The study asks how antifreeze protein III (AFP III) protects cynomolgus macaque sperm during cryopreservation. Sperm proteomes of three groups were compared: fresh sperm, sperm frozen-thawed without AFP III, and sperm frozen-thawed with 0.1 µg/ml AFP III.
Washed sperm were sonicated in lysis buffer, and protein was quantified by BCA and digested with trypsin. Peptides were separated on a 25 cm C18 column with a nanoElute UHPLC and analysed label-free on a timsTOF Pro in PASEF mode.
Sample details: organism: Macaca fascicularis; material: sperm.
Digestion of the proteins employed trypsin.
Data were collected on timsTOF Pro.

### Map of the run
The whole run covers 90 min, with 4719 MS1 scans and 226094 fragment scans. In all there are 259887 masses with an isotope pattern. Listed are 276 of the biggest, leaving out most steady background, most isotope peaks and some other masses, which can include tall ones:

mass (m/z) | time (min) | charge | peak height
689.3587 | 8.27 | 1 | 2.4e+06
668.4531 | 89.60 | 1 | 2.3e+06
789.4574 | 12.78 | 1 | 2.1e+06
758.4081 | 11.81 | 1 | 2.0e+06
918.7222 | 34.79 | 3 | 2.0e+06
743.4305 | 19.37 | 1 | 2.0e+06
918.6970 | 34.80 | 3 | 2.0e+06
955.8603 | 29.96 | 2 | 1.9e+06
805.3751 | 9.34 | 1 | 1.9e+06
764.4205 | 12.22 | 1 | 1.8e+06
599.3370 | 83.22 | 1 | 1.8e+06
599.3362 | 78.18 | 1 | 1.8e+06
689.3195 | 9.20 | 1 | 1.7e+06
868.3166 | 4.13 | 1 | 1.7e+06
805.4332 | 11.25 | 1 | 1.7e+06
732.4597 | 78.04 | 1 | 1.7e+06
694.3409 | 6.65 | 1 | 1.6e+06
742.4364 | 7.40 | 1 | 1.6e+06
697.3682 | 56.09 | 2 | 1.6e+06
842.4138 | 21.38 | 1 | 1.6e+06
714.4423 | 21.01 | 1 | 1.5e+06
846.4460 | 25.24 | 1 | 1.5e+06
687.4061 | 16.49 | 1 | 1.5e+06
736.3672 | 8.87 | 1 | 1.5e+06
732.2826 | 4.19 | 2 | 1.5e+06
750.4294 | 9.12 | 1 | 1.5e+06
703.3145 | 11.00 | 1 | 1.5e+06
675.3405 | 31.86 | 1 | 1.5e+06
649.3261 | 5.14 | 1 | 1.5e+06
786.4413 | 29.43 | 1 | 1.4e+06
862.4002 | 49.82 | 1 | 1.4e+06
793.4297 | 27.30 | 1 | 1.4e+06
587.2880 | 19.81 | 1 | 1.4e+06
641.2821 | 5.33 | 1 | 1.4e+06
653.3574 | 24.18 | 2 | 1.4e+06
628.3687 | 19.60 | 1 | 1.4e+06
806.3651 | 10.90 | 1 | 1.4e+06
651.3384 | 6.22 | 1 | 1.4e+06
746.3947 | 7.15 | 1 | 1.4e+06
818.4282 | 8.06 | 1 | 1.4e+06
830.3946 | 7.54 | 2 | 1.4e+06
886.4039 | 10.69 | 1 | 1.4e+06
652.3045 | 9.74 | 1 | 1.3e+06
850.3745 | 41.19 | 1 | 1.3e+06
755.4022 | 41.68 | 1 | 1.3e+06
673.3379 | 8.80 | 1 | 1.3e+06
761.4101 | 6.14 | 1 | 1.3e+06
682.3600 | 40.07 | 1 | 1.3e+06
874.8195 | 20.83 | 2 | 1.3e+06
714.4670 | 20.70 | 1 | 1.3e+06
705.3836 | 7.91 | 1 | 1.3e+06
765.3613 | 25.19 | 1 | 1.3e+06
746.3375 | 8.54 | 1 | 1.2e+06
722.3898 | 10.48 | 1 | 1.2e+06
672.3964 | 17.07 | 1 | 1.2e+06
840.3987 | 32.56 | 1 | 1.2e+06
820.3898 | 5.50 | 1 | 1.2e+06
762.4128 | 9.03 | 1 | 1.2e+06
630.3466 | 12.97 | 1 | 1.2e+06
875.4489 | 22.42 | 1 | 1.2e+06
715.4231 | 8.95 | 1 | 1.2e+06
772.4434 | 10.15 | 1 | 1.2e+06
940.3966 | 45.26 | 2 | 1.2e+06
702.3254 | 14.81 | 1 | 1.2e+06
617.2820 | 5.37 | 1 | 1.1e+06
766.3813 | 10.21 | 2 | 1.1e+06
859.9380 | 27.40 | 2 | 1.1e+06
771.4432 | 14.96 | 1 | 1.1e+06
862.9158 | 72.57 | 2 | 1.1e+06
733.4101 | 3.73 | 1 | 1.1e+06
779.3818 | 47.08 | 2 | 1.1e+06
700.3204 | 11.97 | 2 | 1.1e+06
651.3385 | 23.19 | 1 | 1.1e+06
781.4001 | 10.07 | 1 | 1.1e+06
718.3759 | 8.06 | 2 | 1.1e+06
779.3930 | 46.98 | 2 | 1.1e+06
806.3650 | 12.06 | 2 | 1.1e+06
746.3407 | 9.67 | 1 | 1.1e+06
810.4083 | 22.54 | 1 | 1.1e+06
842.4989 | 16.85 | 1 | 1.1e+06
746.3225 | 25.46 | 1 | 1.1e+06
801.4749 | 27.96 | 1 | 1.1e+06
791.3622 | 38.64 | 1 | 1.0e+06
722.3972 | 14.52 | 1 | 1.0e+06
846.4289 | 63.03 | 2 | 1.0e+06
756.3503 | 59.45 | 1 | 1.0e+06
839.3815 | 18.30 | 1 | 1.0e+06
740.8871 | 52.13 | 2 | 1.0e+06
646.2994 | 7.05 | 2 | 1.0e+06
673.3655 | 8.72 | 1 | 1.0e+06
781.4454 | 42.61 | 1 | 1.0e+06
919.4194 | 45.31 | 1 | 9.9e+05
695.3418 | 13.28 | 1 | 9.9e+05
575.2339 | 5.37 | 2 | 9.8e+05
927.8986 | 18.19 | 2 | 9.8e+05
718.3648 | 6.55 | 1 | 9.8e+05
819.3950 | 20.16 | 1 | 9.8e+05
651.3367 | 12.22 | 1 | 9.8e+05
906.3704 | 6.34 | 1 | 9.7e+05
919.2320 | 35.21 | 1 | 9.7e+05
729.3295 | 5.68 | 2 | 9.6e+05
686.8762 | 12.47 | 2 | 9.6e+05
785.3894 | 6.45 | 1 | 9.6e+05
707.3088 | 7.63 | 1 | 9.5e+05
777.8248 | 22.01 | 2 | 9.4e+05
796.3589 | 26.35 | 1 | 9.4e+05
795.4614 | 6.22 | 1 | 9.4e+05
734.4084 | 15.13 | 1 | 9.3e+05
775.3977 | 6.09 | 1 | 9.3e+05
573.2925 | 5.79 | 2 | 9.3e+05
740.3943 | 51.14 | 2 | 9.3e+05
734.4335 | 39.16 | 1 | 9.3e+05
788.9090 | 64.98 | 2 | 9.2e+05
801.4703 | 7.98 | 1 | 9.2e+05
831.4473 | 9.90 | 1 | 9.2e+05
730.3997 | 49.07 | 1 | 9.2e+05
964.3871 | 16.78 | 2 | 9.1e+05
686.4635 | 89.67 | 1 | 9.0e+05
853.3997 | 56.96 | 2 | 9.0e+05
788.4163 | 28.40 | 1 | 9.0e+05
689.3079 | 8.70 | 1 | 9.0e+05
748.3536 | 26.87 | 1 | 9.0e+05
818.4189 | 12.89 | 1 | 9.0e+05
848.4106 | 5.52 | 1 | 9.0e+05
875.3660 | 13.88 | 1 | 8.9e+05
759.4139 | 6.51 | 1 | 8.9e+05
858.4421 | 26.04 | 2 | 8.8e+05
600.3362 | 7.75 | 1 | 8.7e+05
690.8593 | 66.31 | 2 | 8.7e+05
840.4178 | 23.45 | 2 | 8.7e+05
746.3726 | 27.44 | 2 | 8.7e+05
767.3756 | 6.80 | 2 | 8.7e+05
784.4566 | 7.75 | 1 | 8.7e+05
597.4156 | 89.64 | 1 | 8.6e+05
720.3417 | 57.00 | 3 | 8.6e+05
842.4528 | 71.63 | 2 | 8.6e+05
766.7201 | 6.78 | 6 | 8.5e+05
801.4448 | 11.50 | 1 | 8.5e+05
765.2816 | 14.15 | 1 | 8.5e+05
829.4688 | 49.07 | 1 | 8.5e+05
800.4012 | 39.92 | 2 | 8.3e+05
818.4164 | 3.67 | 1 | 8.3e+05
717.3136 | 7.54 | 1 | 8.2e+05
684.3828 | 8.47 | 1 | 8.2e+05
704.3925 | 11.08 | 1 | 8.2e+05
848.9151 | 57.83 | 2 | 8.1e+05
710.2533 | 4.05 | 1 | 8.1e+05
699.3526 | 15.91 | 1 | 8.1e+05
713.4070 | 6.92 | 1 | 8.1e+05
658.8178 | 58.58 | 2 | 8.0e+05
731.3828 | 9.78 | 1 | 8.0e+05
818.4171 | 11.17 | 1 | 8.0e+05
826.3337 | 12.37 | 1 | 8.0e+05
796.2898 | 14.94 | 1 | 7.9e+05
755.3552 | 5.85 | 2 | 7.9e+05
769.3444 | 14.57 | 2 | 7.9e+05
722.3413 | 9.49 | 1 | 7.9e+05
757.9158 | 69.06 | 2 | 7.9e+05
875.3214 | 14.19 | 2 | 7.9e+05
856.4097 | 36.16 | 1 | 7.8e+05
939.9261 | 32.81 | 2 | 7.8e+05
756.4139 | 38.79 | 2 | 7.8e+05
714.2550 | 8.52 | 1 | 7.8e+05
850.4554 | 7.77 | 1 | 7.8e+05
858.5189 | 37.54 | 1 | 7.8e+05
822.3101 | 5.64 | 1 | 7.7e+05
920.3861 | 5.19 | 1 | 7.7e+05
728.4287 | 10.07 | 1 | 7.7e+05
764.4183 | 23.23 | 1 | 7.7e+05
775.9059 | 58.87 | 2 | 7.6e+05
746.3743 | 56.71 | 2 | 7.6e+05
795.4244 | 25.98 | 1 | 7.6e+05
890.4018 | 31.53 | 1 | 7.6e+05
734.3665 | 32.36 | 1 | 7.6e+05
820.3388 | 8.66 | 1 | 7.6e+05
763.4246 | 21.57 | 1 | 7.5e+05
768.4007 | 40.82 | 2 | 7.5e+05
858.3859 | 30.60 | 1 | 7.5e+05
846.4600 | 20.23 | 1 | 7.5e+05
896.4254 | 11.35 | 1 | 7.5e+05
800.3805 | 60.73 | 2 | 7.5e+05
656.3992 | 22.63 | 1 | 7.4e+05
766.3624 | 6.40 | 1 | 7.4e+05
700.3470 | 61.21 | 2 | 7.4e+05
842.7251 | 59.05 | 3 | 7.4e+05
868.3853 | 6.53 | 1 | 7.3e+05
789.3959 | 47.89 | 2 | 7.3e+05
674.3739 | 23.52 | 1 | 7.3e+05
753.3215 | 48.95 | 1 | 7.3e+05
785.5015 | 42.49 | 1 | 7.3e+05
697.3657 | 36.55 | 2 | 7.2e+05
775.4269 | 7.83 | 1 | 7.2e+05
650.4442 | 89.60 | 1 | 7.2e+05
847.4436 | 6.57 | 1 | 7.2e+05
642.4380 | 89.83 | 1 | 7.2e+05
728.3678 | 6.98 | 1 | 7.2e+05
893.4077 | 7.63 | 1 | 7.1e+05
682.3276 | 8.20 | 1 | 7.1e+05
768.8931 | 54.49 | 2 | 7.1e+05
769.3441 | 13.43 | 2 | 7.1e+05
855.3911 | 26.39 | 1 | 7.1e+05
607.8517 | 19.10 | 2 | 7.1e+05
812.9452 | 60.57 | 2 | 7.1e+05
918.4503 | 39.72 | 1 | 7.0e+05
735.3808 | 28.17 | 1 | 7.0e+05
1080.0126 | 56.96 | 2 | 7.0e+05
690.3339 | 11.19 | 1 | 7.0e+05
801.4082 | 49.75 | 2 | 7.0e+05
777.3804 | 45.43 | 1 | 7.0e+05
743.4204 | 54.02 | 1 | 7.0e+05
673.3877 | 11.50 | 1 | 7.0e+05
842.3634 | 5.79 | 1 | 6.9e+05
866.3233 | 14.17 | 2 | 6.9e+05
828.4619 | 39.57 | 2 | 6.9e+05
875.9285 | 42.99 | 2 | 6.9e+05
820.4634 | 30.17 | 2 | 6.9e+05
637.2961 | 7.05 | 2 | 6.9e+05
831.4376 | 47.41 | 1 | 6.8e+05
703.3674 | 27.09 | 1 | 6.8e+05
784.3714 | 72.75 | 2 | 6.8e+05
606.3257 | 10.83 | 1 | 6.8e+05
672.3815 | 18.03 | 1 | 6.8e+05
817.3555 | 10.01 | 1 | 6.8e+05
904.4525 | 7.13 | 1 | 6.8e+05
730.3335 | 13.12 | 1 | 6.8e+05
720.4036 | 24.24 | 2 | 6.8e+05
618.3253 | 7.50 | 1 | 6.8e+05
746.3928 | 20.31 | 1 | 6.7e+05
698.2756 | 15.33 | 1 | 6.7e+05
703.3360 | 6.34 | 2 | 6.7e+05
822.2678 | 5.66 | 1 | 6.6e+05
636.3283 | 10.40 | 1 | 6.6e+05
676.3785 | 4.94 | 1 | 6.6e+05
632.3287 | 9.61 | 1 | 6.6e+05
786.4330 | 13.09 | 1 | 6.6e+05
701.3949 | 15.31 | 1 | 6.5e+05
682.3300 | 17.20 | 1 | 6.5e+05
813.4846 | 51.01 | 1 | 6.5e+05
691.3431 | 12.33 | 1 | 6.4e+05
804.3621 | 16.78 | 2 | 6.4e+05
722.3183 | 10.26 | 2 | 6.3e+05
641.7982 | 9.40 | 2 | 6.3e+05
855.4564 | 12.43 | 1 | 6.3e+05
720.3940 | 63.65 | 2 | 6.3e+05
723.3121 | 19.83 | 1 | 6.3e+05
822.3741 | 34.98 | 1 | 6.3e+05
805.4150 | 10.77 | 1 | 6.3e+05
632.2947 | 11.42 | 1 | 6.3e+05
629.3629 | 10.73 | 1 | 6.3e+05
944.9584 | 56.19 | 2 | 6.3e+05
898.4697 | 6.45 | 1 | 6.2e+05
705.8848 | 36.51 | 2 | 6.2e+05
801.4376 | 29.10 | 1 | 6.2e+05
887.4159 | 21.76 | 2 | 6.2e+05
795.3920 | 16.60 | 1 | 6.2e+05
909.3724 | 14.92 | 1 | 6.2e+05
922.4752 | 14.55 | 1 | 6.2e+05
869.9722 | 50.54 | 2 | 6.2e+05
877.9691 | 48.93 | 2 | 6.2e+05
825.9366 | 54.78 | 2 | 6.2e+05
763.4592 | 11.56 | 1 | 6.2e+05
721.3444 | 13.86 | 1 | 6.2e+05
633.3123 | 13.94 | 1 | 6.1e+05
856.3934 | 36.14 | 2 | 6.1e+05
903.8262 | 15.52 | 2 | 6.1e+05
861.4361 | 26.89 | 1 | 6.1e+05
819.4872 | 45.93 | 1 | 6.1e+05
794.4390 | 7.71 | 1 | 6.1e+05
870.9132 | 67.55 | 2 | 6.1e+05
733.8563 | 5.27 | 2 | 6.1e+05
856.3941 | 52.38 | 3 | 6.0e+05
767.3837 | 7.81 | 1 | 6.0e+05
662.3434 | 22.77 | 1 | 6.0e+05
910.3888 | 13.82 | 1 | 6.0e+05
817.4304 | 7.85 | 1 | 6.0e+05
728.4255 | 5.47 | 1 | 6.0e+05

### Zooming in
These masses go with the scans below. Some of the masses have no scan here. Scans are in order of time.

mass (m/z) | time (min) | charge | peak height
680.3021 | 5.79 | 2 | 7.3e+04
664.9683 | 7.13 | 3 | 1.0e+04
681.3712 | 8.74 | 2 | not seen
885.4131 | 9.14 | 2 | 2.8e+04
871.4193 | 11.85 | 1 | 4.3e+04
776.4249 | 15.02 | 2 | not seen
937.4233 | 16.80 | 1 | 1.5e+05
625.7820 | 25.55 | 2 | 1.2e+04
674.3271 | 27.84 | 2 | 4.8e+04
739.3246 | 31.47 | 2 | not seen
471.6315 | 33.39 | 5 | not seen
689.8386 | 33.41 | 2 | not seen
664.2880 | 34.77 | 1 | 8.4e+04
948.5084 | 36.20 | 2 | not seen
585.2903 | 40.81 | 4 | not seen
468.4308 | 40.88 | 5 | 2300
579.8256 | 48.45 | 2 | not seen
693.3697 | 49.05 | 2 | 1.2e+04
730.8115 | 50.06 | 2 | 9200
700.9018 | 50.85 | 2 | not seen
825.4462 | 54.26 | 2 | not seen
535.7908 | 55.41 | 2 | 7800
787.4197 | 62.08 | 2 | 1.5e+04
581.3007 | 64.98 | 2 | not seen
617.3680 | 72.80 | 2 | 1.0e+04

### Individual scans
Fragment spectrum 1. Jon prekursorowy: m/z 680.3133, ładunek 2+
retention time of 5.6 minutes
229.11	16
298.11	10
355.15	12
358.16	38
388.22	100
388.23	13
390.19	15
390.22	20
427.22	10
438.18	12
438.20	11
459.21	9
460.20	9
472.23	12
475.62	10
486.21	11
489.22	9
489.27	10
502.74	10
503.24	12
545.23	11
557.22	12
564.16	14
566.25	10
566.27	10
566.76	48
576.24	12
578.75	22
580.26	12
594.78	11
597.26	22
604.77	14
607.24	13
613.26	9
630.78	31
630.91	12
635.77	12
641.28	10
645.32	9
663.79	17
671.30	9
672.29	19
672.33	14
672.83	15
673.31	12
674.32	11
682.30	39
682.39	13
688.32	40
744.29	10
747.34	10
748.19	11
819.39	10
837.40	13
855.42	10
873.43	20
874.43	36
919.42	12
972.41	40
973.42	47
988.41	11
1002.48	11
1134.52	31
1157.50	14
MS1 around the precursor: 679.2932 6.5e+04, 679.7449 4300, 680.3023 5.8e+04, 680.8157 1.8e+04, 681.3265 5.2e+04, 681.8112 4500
Best match: VEEEGKGQDPSGK
ID confidence: 0.99
Fragment ions: 388.22 y4; 973.42 b9+i; 972.41 b9; 688.32 y7; 358.16 b3; 630.78 y12²⁺; 578.75 b11²⁺; 873.43 y9; 229.11 b2; 503.24 y5; 1002.48 y10; 486.21 y5-NH3; 855.42 y9-H2O; 566.27 y11²⁺; 671.30 y7-NH3

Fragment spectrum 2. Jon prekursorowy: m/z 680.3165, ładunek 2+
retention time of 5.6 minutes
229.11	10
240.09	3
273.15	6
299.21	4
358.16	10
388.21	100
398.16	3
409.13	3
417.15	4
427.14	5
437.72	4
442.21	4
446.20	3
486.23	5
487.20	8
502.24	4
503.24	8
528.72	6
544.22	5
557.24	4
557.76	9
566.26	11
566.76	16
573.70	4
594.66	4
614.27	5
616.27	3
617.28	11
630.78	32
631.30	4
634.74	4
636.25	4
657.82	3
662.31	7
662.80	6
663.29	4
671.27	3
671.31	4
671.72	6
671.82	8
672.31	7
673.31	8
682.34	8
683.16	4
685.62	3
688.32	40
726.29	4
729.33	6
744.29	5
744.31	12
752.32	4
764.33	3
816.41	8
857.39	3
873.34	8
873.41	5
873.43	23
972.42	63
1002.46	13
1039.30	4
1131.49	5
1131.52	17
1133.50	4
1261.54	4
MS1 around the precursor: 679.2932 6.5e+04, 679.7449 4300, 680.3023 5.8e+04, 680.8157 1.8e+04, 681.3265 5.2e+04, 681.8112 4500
The same precursor as scan 1 and at about the same time. Shared peaks include that scan's b9, y4, y5, y7, y9, y10, y11²⁺ and y12²⁺.
Best match: VEEEGKGQDPSGK
ID confidence: 0.99
Fragment ions: 388.21 y4; 972.42 b9; 688.32 y7; 630.78 y12²⁺; 873.43 y9; 1131.52 y11; 1002.46 y10; 566.26 y11²⁺; 229.11 b2; 358.16 b3; 557.76 y11-NH3²⁺; 487.20 b4; 816.41 y8; 503.24 y5; 672.31 b6; 729.33 b7; 273.15 y3-H2O; 544.22 b5; 614.27 y6-NH3; 557.24 y11-H2O²⁺; 631.30 y6; 671.31 precursor-H2O²⁺; 398.16 internal GQDP; 857.39 b8

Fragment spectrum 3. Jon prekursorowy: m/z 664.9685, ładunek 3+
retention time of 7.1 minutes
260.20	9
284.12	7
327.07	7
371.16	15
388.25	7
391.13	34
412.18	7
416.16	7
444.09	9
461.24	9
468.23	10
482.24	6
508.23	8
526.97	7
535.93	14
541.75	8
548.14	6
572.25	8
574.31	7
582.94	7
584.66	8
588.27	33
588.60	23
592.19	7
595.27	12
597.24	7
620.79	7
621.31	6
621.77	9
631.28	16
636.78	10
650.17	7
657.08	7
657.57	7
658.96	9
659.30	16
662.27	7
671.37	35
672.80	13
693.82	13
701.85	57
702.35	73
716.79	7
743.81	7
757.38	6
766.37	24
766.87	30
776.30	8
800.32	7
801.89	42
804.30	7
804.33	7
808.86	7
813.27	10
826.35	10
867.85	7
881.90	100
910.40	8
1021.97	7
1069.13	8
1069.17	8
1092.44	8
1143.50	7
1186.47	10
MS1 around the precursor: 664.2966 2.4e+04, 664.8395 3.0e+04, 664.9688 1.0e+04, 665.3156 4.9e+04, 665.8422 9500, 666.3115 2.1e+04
Best match: TEC(cam)AEPPRDEHPADGALK
ID confidence: 0.90
Fragment ions: 881.90 y16²⁺; 702.35 y13²⁺+i; 701.85 y13²⁺; 801.89 y15²⁺; 671.37 y7; 391.13 b3; 588.27 y16³⁺; 766.87 y14²⁺+i; 766.37 y14²⁺; 659.30 precursor-NH3³⁺; 631.28 y17³⁺; 260.20 y2; 658.96 precursor-H2O³⁺; 284.12 internal PAD; 388.25 y4; 574.31 y6; 412.18 internal PADGA; 757.38 y14-H2O²⁺

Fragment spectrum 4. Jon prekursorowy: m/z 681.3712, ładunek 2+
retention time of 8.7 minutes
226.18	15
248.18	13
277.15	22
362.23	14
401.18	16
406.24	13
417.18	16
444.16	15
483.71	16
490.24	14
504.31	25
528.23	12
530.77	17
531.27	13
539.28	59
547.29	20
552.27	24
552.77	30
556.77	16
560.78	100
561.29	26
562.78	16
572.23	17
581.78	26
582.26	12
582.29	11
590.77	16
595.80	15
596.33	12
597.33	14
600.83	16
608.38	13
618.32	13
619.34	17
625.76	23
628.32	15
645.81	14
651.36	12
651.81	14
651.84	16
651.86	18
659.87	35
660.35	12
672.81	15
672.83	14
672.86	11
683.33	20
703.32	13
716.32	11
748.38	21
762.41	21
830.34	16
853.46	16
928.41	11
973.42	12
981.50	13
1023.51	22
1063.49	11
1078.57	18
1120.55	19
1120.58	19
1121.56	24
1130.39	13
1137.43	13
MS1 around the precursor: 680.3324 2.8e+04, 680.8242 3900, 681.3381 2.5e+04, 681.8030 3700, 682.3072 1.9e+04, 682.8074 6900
Best match: KIPGNSNFVK(carb)SK
ID confidence: 0.30
Also possible: KIPGNSNFVKSK(carb) - 0.10
Fragment ions under the best match: 560.78 y10²⁺; 552.77 y10-NH3²⁺+i; 504.31 y4; 552.27 y10-NH3²⁺; 1023.51 y9; 748.38 y6-NH3; 1120.58 y10; 597.33 b6; 672.86 precursor-NH3²⁺

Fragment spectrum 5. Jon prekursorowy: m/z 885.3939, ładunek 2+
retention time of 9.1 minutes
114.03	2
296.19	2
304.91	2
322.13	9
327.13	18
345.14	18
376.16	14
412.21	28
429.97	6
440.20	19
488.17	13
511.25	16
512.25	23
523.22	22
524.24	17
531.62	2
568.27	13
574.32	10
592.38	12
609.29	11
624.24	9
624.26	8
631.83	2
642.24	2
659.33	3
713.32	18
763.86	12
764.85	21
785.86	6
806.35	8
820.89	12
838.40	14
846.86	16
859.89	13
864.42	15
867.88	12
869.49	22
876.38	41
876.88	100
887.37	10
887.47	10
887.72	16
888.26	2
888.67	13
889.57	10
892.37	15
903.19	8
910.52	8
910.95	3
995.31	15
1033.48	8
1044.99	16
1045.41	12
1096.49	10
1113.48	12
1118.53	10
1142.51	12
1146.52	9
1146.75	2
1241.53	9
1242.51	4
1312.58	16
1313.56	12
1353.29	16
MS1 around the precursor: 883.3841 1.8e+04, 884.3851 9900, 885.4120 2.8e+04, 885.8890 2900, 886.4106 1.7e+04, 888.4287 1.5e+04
Best match: ENTIAGANHTHTFYGH
ID confidence: 0.99
Fragment ions: 876.88 precursor-NH3²⁺; 876.38 precursor-H2O²⁺; 523.22 y4; 440.20 b4-H2O; 327.13 b3-H2O; 713.32 y13²⁺; 345.14 b3; 511.25 b5-H2O; 1312.58 y12; 376.16 y3; 568.27 b6-H2O; 1113.48 y9; 820.89 y15²⁺; 763.86 y14²⁺; 1118.53 a11; 1241.53 y11; 1146.52 b11; 624.26 y5

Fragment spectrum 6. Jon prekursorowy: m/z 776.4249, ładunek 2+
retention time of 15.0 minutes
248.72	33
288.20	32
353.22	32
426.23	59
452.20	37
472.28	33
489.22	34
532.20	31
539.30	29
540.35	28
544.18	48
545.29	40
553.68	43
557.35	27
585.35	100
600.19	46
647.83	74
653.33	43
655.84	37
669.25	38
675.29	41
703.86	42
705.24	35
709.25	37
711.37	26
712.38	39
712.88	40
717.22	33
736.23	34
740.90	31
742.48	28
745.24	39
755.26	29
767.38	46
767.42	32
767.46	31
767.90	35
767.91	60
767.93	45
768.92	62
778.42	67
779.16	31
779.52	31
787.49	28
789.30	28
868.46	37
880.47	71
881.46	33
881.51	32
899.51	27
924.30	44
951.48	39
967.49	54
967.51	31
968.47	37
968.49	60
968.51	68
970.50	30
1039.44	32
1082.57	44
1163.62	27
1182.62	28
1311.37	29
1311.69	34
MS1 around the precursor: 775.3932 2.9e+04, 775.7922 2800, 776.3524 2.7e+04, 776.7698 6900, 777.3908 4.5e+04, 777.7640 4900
Best match: KLETLSLNNNHLR
ID confidence: 0.99
Fragment ions: 585.35 b5; 880.47 y7; 767.91 precursor-NH3²⁺; 967.49 y8; 767.38 y6; 703.86 y12-NH3²⁺; 712.88 y12²⁺+i; 712.38 y12²⁺; 655.84 y11²⁺; 472.28 b4; 767.42 precursor-H2O²⁺; 288.20 y2; 353.22 b3-H2O; 881.51 b8-H2O; 767.46 b7-H2O; 539.30 y4; 899.51 b8; 1163.62 y10-H2O

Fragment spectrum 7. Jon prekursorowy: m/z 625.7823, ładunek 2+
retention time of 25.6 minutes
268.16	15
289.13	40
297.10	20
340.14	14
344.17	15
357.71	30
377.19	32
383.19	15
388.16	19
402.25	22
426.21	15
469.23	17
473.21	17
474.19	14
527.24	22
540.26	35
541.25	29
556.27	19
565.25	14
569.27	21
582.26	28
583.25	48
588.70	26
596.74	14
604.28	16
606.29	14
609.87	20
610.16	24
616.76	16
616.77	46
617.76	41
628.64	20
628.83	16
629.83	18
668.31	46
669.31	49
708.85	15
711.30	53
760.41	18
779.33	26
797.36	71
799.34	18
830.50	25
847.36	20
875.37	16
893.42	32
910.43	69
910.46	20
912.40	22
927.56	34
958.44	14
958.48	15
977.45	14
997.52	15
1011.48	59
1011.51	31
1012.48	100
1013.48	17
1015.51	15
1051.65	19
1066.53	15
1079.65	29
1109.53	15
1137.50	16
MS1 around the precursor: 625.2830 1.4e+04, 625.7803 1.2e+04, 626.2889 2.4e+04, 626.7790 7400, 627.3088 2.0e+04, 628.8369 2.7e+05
Best match: no reliable match

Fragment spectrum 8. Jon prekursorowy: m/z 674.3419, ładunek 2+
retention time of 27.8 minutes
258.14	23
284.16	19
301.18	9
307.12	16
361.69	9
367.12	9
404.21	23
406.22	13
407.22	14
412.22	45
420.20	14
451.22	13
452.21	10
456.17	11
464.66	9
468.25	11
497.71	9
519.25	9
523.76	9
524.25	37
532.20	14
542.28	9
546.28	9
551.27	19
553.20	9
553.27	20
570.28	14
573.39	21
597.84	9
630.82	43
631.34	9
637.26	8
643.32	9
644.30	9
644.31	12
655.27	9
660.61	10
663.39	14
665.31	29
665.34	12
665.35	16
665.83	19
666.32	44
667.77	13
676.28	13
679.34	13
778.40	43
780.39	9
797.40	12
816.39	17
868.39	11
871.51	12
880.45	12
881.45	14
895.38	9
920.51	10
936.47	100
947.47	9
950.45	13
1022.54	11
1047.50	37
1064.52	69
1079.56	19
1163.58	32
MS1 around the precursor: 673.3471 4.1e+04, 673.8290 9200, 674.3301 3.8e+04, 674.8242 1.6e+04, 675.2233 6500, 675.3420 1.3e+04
Best match: SPVQGTINFEQK
ID confidence: 0.99
Fragment ions: 936.47 y8; 1064.52 y9; 412.22 b4; 778.40 y6; 630.82 y11²⁺; 524.25 y9-NH3²⁺; 1047.50 y9-NH3; 1163.58 y10; 665.31 y5; 258.14 y2-NH3; 404.21 y3; 551.27 y4; 665.83 precursor-NH3²⁺; 284.16 b3; 665.35 b7-H2O; 570.28 b6; 451.22 b5-H2O; 797.40 b8; 665.34 precursor-H2O²⁺; 452.21 b5-NH3; 523.76 y9-H2O²⁺; 542.28 a6

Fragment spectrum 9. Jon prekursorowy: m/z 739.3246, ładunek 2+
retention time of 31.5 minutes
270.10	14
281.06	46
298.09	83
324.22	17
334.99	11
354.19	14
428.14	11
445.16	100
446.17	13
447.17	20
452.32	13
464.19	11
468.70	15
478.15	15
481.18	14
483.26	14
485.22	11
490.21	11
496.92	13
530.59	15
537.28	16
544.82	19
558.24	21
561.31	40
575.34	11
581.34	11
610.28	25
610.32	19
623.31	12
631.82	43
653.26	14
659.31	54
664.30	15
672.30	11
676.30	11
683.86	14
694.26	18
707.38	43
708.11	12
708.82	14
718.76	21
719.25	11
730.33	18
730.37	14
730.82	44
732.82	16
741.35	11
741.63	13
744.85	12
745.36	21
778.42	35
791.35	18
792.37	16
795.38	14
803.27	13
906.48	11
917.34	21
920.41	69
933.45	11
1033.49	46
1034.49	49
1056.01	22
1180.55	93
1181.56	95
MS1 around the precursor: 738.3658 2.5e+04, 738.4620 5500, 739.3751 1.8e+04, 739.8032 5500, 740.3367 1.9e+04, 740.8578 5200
Best match: C(cam)HFIEDDC(cam)LLR
ID confidence: 0.99
Fragment ions: 445.16 b3; 1181.56 y9+i; 1180.55 y9; 298.09 b2; 920.41 y7; 659.31 y10²⁺; 1034.49 y8+i; 1033.49 y8; 730.82 precursor-NH3²⁺; 561.31 y4; 917.34 b7; 558.24 b4; 730.33 precursor-H2O²⁺; 791.35 y6; 270.10 a2

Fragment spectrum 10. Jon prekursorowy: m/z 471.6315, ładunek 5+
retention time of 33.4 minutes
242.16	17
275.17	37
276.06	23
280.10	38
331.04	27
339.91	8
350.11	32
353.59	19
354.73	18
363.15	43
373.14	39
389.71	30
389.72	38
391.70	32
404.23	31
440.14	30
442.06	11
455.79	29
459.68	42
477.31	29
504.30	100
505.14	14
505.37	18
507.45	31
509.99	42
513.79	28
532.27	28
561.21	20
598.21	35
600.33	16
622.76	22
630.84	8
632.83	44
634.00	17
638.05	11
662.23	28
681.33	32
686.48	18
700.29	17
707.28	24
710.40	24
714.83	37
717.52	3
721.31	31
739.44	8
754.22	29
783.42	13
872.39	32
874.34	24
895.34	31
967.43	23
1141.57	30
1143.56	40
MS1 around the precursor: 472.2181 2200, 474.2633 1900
Best match: IRPHIFFDDHM(ox)FHIEGAQK
ID confidence: 0.80
Also possible: IRPHLFFDDHM(ox)FHIEGAQK - 0.05
Fragment ions under the best match: 504.30 b4; 275.17 y2; 1141.57 b9; 513.79 b8²⁺; 532.27 y5

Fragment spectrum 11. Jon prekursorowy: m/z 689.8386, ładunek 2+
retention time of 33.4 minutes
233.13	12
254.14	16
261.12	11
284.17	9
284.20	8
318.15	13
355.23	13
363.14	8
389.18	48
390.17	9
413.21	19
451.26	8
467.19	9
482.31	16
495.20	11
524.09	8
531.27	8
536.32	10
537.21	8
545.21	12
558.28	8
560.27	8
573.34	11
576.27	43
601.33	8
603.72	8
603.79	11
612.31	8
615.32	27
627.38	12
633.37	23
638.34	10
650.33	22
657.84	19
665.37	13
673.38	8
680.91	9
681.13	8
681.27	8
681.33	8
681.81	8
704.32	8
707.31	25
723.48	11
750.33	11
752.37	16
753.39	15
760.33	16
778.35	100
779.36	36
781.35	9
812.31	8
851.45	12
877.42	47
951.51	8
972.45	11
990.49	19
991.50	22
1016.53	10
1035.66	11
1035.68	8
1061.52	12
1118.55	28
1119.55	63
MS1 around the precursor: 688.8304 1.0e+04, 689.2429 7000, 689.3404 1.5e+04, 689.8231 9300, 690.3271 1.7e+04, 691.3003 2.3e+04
Best match: M(ox)LGALVAMYEHK
ID confidence: 0.99
Fragment ions: 778.35 y6; 389.18 b4; 877.42 y7; 576.27 y4; 1118.55 y10; 707.31 y5; 991.50 y8+i; 657.84 precursor-CH4SO²⁺; 990.49 y8; 413.21 y3; 760.33 y6-H2O; 318.15 b3; 355.23 internal LGAL; 1061.52 y9; 233.13 a2; 261.12 b2; 573.34 a6; 284.17 y2; 531.27 y9²⁺; 681.33 precursor-NH3²⁺; 601.33 b6

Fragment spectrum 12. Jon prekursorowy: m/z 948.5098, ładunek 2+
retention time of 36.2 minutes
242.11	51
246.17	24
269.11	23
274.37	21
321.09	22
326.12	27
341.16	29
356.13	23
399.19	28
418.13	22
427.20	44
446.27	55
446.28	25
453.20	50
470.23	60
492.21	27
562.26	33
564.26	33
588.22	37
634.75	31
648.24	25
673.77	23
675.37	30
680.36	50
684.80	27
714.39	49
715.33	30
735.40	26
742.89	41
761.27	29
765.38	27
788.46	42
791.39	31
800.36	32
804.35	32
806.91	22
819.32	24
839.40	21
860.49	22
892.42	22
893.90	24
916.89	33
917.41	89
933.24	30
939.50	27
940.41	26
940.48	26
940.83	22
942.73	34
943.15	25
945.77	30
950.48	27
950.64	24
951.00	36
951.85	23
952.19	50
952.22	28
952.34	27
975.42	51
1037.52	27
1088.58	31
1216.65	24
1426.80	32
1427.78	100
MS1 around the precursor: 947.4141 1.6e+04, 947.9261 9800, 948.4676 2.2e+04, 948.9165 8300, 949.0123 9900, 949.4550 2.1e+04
Best match: VGNQAPLQTQALQTASLR
ID confidence: 0.90
Fragment ions: 470.23 b5; 446.27 y4; 453.20 b5-NH3; 680.36 b7; 788.46 y7; 1426.80 y13; 791.39 b8-NH3; 1088.58 y10; 675.37 y6; 399.19 b4; 939.50 precursor-H2O²⁺; 1037.52 b10; 1216.65 y11

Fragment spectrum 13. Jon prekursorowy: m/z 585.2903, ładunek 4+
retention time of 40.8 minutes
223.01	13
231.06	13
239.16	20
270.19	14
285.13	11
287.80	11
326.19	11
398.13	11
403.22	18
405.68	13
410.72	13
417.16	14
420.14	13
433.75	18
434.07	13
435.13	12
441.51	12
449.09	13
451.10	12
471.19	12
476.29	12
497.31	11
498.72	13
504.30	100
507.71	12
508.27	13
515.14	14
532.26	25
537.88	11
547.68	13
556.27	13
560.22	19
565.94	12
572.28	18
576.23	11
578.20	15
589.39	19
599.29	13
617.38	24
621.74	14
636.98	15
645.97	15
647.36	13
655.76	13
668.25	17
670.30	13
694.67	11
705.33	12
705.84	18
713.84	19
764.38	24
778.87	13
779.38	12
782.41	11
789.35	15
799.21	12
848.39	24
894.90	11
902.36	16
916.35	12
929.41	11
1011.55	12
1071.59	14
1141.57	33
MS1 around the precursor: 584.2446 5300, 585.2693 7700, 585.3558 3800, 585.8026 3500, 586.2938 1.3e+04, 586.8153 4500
Best match: IRPHIFFDDHMFHIEGAQK
ID confidence: 0.80
Also possible: IRPHLFFDDHMFHIEGAQK - 0.05
Fragment ions under the best match: 504.30 b4; 1141.57 b9; 617.38 b5; 589.39 a5; 705.84 b11²⁺+i; 270.19 b2; 599.29 y10²⁺; 778.87 b12²⁺; 705.33 b11²⁺; 782.41 y7

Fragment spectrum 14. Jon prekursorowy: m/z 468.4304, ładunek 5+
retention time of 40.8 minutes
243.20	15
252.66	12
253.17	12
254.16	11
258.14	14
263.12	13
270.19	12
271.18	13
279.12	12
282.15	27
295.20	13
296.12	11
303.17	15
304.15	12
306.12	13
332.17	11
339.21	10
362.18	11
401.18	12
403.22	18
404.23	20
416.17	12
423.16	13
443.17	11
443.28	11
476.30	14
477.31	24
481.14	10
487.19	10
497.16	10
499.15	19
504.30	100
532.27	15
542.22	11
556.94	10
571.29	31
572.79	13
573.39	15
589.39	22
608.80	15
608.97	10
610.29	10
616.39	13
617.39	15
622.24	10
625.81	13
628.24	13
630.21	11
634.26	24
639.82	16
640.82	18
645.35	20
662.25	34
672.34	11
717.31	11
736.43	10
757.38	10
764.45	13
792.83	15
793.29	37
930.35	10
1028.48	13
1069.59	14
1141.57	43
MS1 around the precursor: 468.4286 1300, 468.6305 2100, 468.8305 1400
Best match: IRPHIFFDDHMFHIEGAQK
ID confidence: 0.80
Also possible: IRPHLFFDDHMFHIEGAQK - 0.05
Fragment ions under the best match: 504.30 b4; 1141.57 b9; 571.29 b9²⁺; 589.39 a5; 645.35 y6; 403.22 y4; 639.82 b10²⁺; 617.39 b5; 532.27 y5; 476.30 a4; 764.45 b6; 416.17 internal HMF; 253.17 b2-NH3; 252.66 b4²⁺; 270.19 b2

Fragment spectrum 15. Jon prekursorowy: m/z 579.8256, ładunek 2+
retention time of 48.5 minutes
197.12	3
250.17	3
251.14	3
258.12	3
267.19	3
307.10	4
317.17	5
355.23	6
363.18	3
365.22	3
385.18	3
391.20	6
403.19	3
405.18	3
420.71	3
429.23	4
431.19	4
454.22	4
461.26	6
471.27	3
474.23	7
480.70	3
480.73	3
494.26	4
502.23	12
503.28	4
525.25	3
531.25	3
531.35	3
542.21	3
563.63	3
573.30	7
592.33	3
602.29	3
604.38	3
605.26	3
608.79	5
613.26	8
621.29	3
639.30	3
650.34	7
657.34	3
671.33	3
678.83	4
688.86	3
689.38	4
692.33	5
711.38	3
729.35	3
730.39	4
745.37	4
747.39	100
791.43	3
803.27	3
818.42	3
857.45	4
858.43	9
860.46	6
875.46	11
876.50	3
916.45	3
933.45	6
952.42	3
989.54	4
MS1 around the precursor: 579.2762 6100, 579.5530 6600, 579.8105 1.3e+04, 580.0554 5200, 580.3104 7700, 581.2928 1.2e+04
Best match: GLLQPFADAVK
ID confidence: 0.65
Fragment ions: 747.39 y7; 502.23 internal PFADA; 875.46 y8; 858.43 y8-NH3; 650.34 y6; 317.17 y6-NH3²⁺; 857.45 y8-H2O; 429.23 y8-H2O²⁺; 503.28 y5; 405.18 internal FADA

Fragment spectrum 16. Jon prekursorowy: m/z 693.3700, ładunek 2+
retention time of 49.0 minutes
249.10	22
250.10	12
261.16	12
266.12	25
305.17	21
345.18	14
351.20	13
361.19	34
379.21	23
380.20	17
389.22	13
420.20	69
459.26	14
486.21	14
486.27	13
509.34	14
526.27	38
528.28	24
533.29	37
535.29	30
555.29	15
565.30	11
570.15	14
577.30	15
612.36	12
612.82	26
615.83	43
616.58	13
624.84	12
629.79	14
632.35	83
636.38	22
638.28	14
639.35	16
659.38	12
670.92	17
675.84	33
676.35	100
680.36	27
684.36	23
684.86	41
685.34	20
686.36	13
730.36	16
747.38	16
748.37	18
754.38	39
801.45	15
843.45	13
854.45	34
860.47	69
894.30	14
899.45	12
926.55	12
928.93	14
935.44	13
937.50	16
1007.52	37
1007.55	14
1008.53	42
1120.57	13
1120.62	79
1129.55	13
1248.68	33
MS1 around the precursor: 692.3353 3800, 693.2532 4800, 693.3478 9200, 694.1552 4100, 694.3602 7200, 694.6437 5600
Best match: HQLFLDVLDGTK
ID confidence: 0.99
Fragment ions: 632.35 y6; 1120.62 y10; 420.20 y4; 860.47 y8; 615.83 y11-H2O²⁺; 684.86 precursor-NH3²⁺; 754.38 b6; 526.27 b4; 533.29 y5; 361.19 b3-H2O; 1248.68 y11; 266.12 b2; 684.36 precursor-H2O²⁺; 379.21 b3; 249.10 b2-NH3; 305.17 y3; 747.38 y7; 639.35 b5; 730.36 y7-NH3; 1007.55 y9; 1120.57 b10-H2O; 843.45 y8-NH3; 351.20 a3; 624.84 y11²⁺

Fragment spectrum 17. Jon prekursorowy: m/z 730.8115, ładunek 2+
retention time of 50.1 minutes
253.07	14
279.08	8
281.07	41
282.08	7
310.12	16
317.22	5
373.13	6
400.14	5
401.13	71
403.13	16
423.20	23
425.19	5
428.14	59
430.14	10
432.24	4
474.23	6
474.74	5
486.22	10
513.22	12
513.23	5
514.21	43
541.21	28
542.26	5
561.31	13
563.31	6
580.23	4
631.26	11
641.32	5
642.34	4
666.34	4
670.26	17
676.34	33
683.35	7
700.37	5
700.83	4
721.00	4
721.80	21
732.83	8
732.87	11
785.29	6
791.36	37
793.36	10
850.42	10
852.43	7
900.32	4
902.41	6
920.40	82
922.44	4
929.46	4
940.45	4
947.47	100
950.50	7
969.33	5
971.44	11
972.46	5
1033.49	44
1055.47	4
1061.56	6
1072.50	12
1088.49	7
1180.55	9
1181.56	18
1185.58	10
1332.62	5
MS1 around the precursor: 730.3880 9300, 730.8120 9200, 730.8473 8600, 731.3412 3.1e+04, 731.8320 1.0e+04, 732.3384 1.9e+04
Compared with scan 9, the neutral mass is about 17.03 Da lighter. The peaks in common include that scan's y4, y6, y7, y8 and y9. Moved by the same mass: scan 9's b2 to 281.07, b3 to 428.14, b4 to 541.21, b7 to 900.32.
Best match: C(pyrocam)HFIEDDC(cam)LLR
ID confidence: 0.75
Fragment ions: 920.40 y7; 428.14 b3; 1033.49 y8; 281.07 b2; 791.36 y6; 676.34 y5; 541.21 b4; 721.80 precursor-H2O²⁺; 670.26 b5; 253.07 a2; 561.31 y4; 513.22 a4; 1180.55 y9; 785.29 b6; 902.41 y7-H2O; 400.14 a3; 900.32 b7

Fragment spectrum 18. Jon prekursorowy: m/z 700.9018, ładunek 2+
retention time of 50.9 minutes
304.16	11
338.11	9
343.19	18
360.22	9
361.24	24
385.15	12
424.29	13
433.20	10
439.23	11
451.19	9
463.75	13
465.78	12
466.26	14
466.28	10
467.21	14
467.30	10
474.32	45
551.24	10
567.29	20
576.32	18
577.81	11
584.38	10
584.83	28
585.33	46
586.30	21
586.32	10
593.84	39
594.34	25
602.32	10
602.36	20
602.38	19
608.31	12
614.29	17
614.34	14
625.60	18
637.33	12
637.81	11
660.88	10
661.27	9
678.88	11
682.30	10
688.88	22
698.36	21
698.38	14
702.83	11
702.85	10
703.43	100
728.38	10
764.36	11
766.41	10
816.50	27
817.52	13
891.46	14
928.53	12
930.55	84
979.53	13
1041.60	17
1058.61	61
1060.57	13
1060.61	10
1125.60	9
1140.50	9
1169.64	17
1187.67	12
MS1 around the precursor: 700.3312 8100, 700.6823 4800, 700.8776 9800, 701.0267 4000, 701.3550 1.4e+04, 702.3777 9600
Best match: TIQQNLTQLTLK
ID confidence: 0.99
Fragment ions: 703.43 y6; 930.55 y8; 1058.61 y9; 474.32 y4; 593.84 y10²⁺; 584.83 y10-H2O²⁺; 816.50 y7; 361.24 y3; 567.29 b5-H2O; 602.38 y5; 343.19 b3; 1169.64 y10-NH3; 698.38 b6; 465.78 y8²⁺

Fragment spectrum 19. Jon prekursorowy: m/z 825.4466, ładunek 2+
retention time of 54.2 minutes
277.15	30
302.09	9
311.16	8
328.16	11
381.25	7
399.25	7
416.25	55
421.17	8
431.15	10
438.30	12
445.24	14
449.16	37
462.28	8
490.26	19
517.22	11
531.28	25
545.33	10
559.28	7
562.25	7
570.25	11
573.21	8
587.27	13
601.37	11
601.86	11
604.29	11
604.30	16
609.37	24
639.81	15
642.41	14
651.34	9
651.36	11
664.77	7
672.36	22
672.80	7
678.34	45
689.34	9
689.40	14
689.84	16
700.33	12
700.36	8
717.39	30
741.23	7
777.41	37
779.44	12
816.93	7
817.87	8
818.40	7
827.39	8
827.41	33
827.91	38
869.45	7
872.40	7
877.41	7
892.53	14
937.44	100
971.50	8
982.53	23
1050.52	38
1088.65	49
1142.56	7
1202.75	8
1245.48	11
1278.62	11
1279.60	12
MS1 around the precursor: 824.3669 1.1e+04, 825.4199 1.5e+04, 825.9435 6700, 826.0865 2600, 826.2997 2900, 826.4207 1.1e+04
Best match: DDAFLPVLKPHLER
ID confidence: 0.75
Fragment ions: 1088.65 y9; 449.16 b4; 982.53 b9-NH3; 892.53 y7; 779.44 y6; 651.36 y5; 601.37 y10²⁺; 431.15 b4-H2O; 302.09 b3; 421.17 a4; 562.25 b5; 816.93 precursor-NH3²⁺

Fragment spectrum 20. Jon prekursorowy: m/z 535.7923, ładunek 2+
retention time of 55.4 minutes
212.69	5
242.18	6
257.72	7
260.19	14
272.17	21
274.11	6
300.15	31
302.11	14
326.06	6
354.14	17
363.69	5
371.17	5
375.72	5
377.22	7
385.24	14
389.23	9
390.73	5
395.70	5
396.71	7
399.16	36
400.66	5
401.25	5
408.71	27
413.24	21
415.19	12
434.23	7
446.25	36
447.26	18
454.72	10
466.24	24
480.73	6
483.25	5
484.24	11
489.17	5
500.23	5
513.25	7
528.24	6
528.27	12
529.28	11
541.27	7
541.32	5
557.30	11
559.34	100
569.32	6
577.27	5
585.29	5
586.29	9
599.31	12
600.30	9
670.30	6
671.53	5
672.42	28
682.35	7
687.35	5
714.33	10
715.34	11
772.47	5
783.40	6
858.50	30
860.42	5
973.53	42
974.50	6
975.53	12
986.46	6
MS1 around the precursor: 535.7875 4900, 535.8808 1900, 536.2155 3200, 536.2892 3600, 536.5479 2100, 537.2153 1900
Best match: PDWILGEIK
ID confidence: 0.99
Fragment ions: 559.34 y5; 973.53 y8; 399.16 b3; 446.25 y4; 300.15 internal LGE; 858.50 y7; 672.42 y6; 413.24 internal ILGE; 260.19 y2; 415.19 internal DWI; 389.23 y3; 682.35 b6; 242.18 y2-H2O; 371.17 a3

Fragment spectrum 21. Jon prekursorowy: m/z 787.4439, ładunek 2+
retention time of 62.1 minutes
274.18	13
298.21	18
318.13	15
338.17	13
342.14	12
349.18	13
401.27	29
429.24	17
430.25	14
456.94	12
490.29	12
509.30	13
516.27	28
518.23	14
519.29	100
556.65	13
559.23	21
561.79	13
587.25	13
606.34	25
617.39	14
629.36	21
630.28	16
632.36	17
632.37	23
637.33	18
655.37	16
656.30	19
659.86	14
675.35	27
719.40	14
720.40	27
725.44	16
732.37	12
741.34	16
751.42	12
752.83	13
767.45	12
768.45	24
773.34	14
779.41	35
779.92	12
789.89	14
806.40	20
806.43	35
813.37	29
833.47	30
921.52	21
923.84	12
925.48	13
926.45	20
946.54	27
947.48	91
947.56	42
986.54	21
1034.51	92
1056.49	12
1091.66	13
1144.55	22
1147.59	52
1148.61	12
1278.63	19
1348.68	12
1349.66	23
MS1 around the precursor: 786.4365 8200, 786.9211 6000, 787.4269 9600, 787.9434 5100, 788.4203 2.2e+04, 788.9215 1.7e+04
Best match: AAIVEK(carb)LSSLPFQK
ID confidence: 0.40
Fragment ions: 519.29 y4; 806.43 y7; 768.45 b7; 632.37 y5; 655.37 b6; 659.86 y11²⁺; 719.40 y6; 925.48 b9-NH3; 751.42 b7-NH3

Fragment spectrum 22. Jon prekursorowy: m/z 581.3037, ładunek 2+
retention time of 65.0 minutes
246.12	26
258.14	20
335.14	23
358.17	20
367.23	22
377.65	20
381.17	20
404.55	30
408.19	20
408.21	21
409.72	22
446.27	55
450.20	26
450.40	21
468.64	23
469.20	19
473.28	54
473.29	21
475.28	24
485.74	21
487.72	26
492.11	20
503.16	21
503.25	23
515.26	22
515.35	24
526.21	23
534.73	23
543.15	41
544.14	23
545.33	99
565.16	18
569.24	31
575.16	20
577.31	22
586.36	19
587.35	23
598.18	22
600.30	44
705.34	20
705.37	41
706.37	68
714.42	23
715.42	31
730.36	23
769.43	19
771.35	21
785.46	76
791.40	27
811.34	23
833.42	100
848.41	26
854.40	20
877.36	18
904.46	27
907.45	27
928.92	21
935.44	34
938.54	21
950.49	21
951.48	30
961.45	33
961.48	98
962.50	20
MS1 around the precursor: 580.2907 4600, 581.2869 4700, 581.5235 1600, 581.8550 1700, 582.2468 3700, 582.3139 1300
Best match: SLGAQC(cam)VIASR
ID confidence: 0.99
Fragment ions: 833.42 y7; 545.33 y5; 961.48 y9; 446.27 y4; 705.37 y6; 904.46 y8; 408.21 y7-H2O²⁺; 258.14 b3

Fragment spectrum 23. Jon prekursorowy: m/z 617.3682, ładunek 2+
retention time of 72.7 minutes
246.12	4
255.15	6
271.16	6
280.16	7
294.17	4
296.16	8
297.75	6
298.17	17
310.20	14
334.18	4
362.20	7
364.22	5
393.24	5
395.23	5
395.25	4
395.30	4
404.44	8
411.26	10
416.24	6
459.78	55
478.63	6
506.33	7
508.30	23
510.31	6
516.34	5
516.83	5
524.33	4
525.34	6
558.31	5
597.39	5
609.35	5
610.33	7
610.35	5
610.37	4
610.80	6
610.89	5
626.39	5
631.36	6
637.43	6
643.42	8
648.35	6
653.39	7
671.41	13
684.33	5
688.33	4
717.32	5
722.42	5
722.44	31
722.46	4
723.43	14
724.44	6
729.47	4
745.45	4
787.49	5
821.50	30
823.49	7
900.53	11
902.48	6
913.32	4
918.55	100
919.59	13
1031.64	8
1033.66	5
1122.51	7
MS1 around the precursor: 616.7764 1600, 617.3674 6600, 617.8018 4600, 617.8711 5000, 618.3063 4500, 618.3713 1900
Best match: TTLPVLTLFTK
ID confidence: 0.99
Fragment ions: 918.55 y8; 459.78 y8²⁺; 722.44 y6; 821.50 y7; 508.30 y4; 298.17 b3-H2O; 671.41 internal PVLTLF; 900.53 y8-H2O; 411.26 y7²⁺; 1031.64 y9; 395.23 y3; 609.35 y5

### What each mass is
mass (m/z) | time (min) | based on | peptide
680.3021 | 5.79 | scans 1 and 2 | VEEEGKGQDPSGK
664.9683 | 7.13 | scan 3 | TEC(cam)AEPPRDEHPADGALK
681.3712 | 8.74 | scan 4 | KIPGNSNFVK(carb)SK (only a guess)
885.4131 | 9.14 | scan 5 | ENTIAGANHTHTFYGH
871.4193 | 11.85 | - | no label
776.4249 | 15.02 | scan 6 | KLETLSLNNNHLR
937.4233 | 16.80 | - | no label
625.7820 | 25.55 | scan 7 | no label
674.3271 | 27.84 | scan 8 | SPVQGTINFEQK
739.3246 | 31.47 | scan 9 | C(cam)HFIEDDC(cam)LLR
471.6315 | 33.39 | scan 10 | IRPHIFFDDHM(ox)FHIEGAQK (I or L uncertain)
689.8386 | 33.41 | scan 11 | M(ox)LGALVAMYEHK
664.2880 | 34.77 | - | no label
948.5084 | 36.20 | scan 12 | VGNQAPLQTQALQTASLR
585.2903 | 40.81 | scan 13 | IRPHIFFDDHMFHIEGAQK (I or L uncertain)
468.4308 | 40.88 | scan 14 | IRPHIFFDDHMFHIEGAQK (I or L uncertain)
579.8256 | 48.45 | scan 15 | GLLQPFADAVK (uncertain)
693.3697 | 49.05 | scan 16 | HQLFLDVLDGTK
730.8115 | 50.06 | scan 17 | C(pyrocam)HFIEDDC(cam)LLR (uncertain)
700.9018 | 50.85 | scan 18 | TIQQNLTQLTLK
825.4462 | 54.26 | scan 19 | DDAFLPVLKPHLER (uncertain)
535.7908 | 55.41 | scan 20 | PDWILGEIK
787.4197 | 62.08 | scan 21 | AAIVEK(carb)LSSLPFQK (only a guess)
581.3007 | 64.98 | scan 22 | SLGAQC(cam)VIASR
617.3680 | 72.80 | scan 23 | TTLPVLTLFTK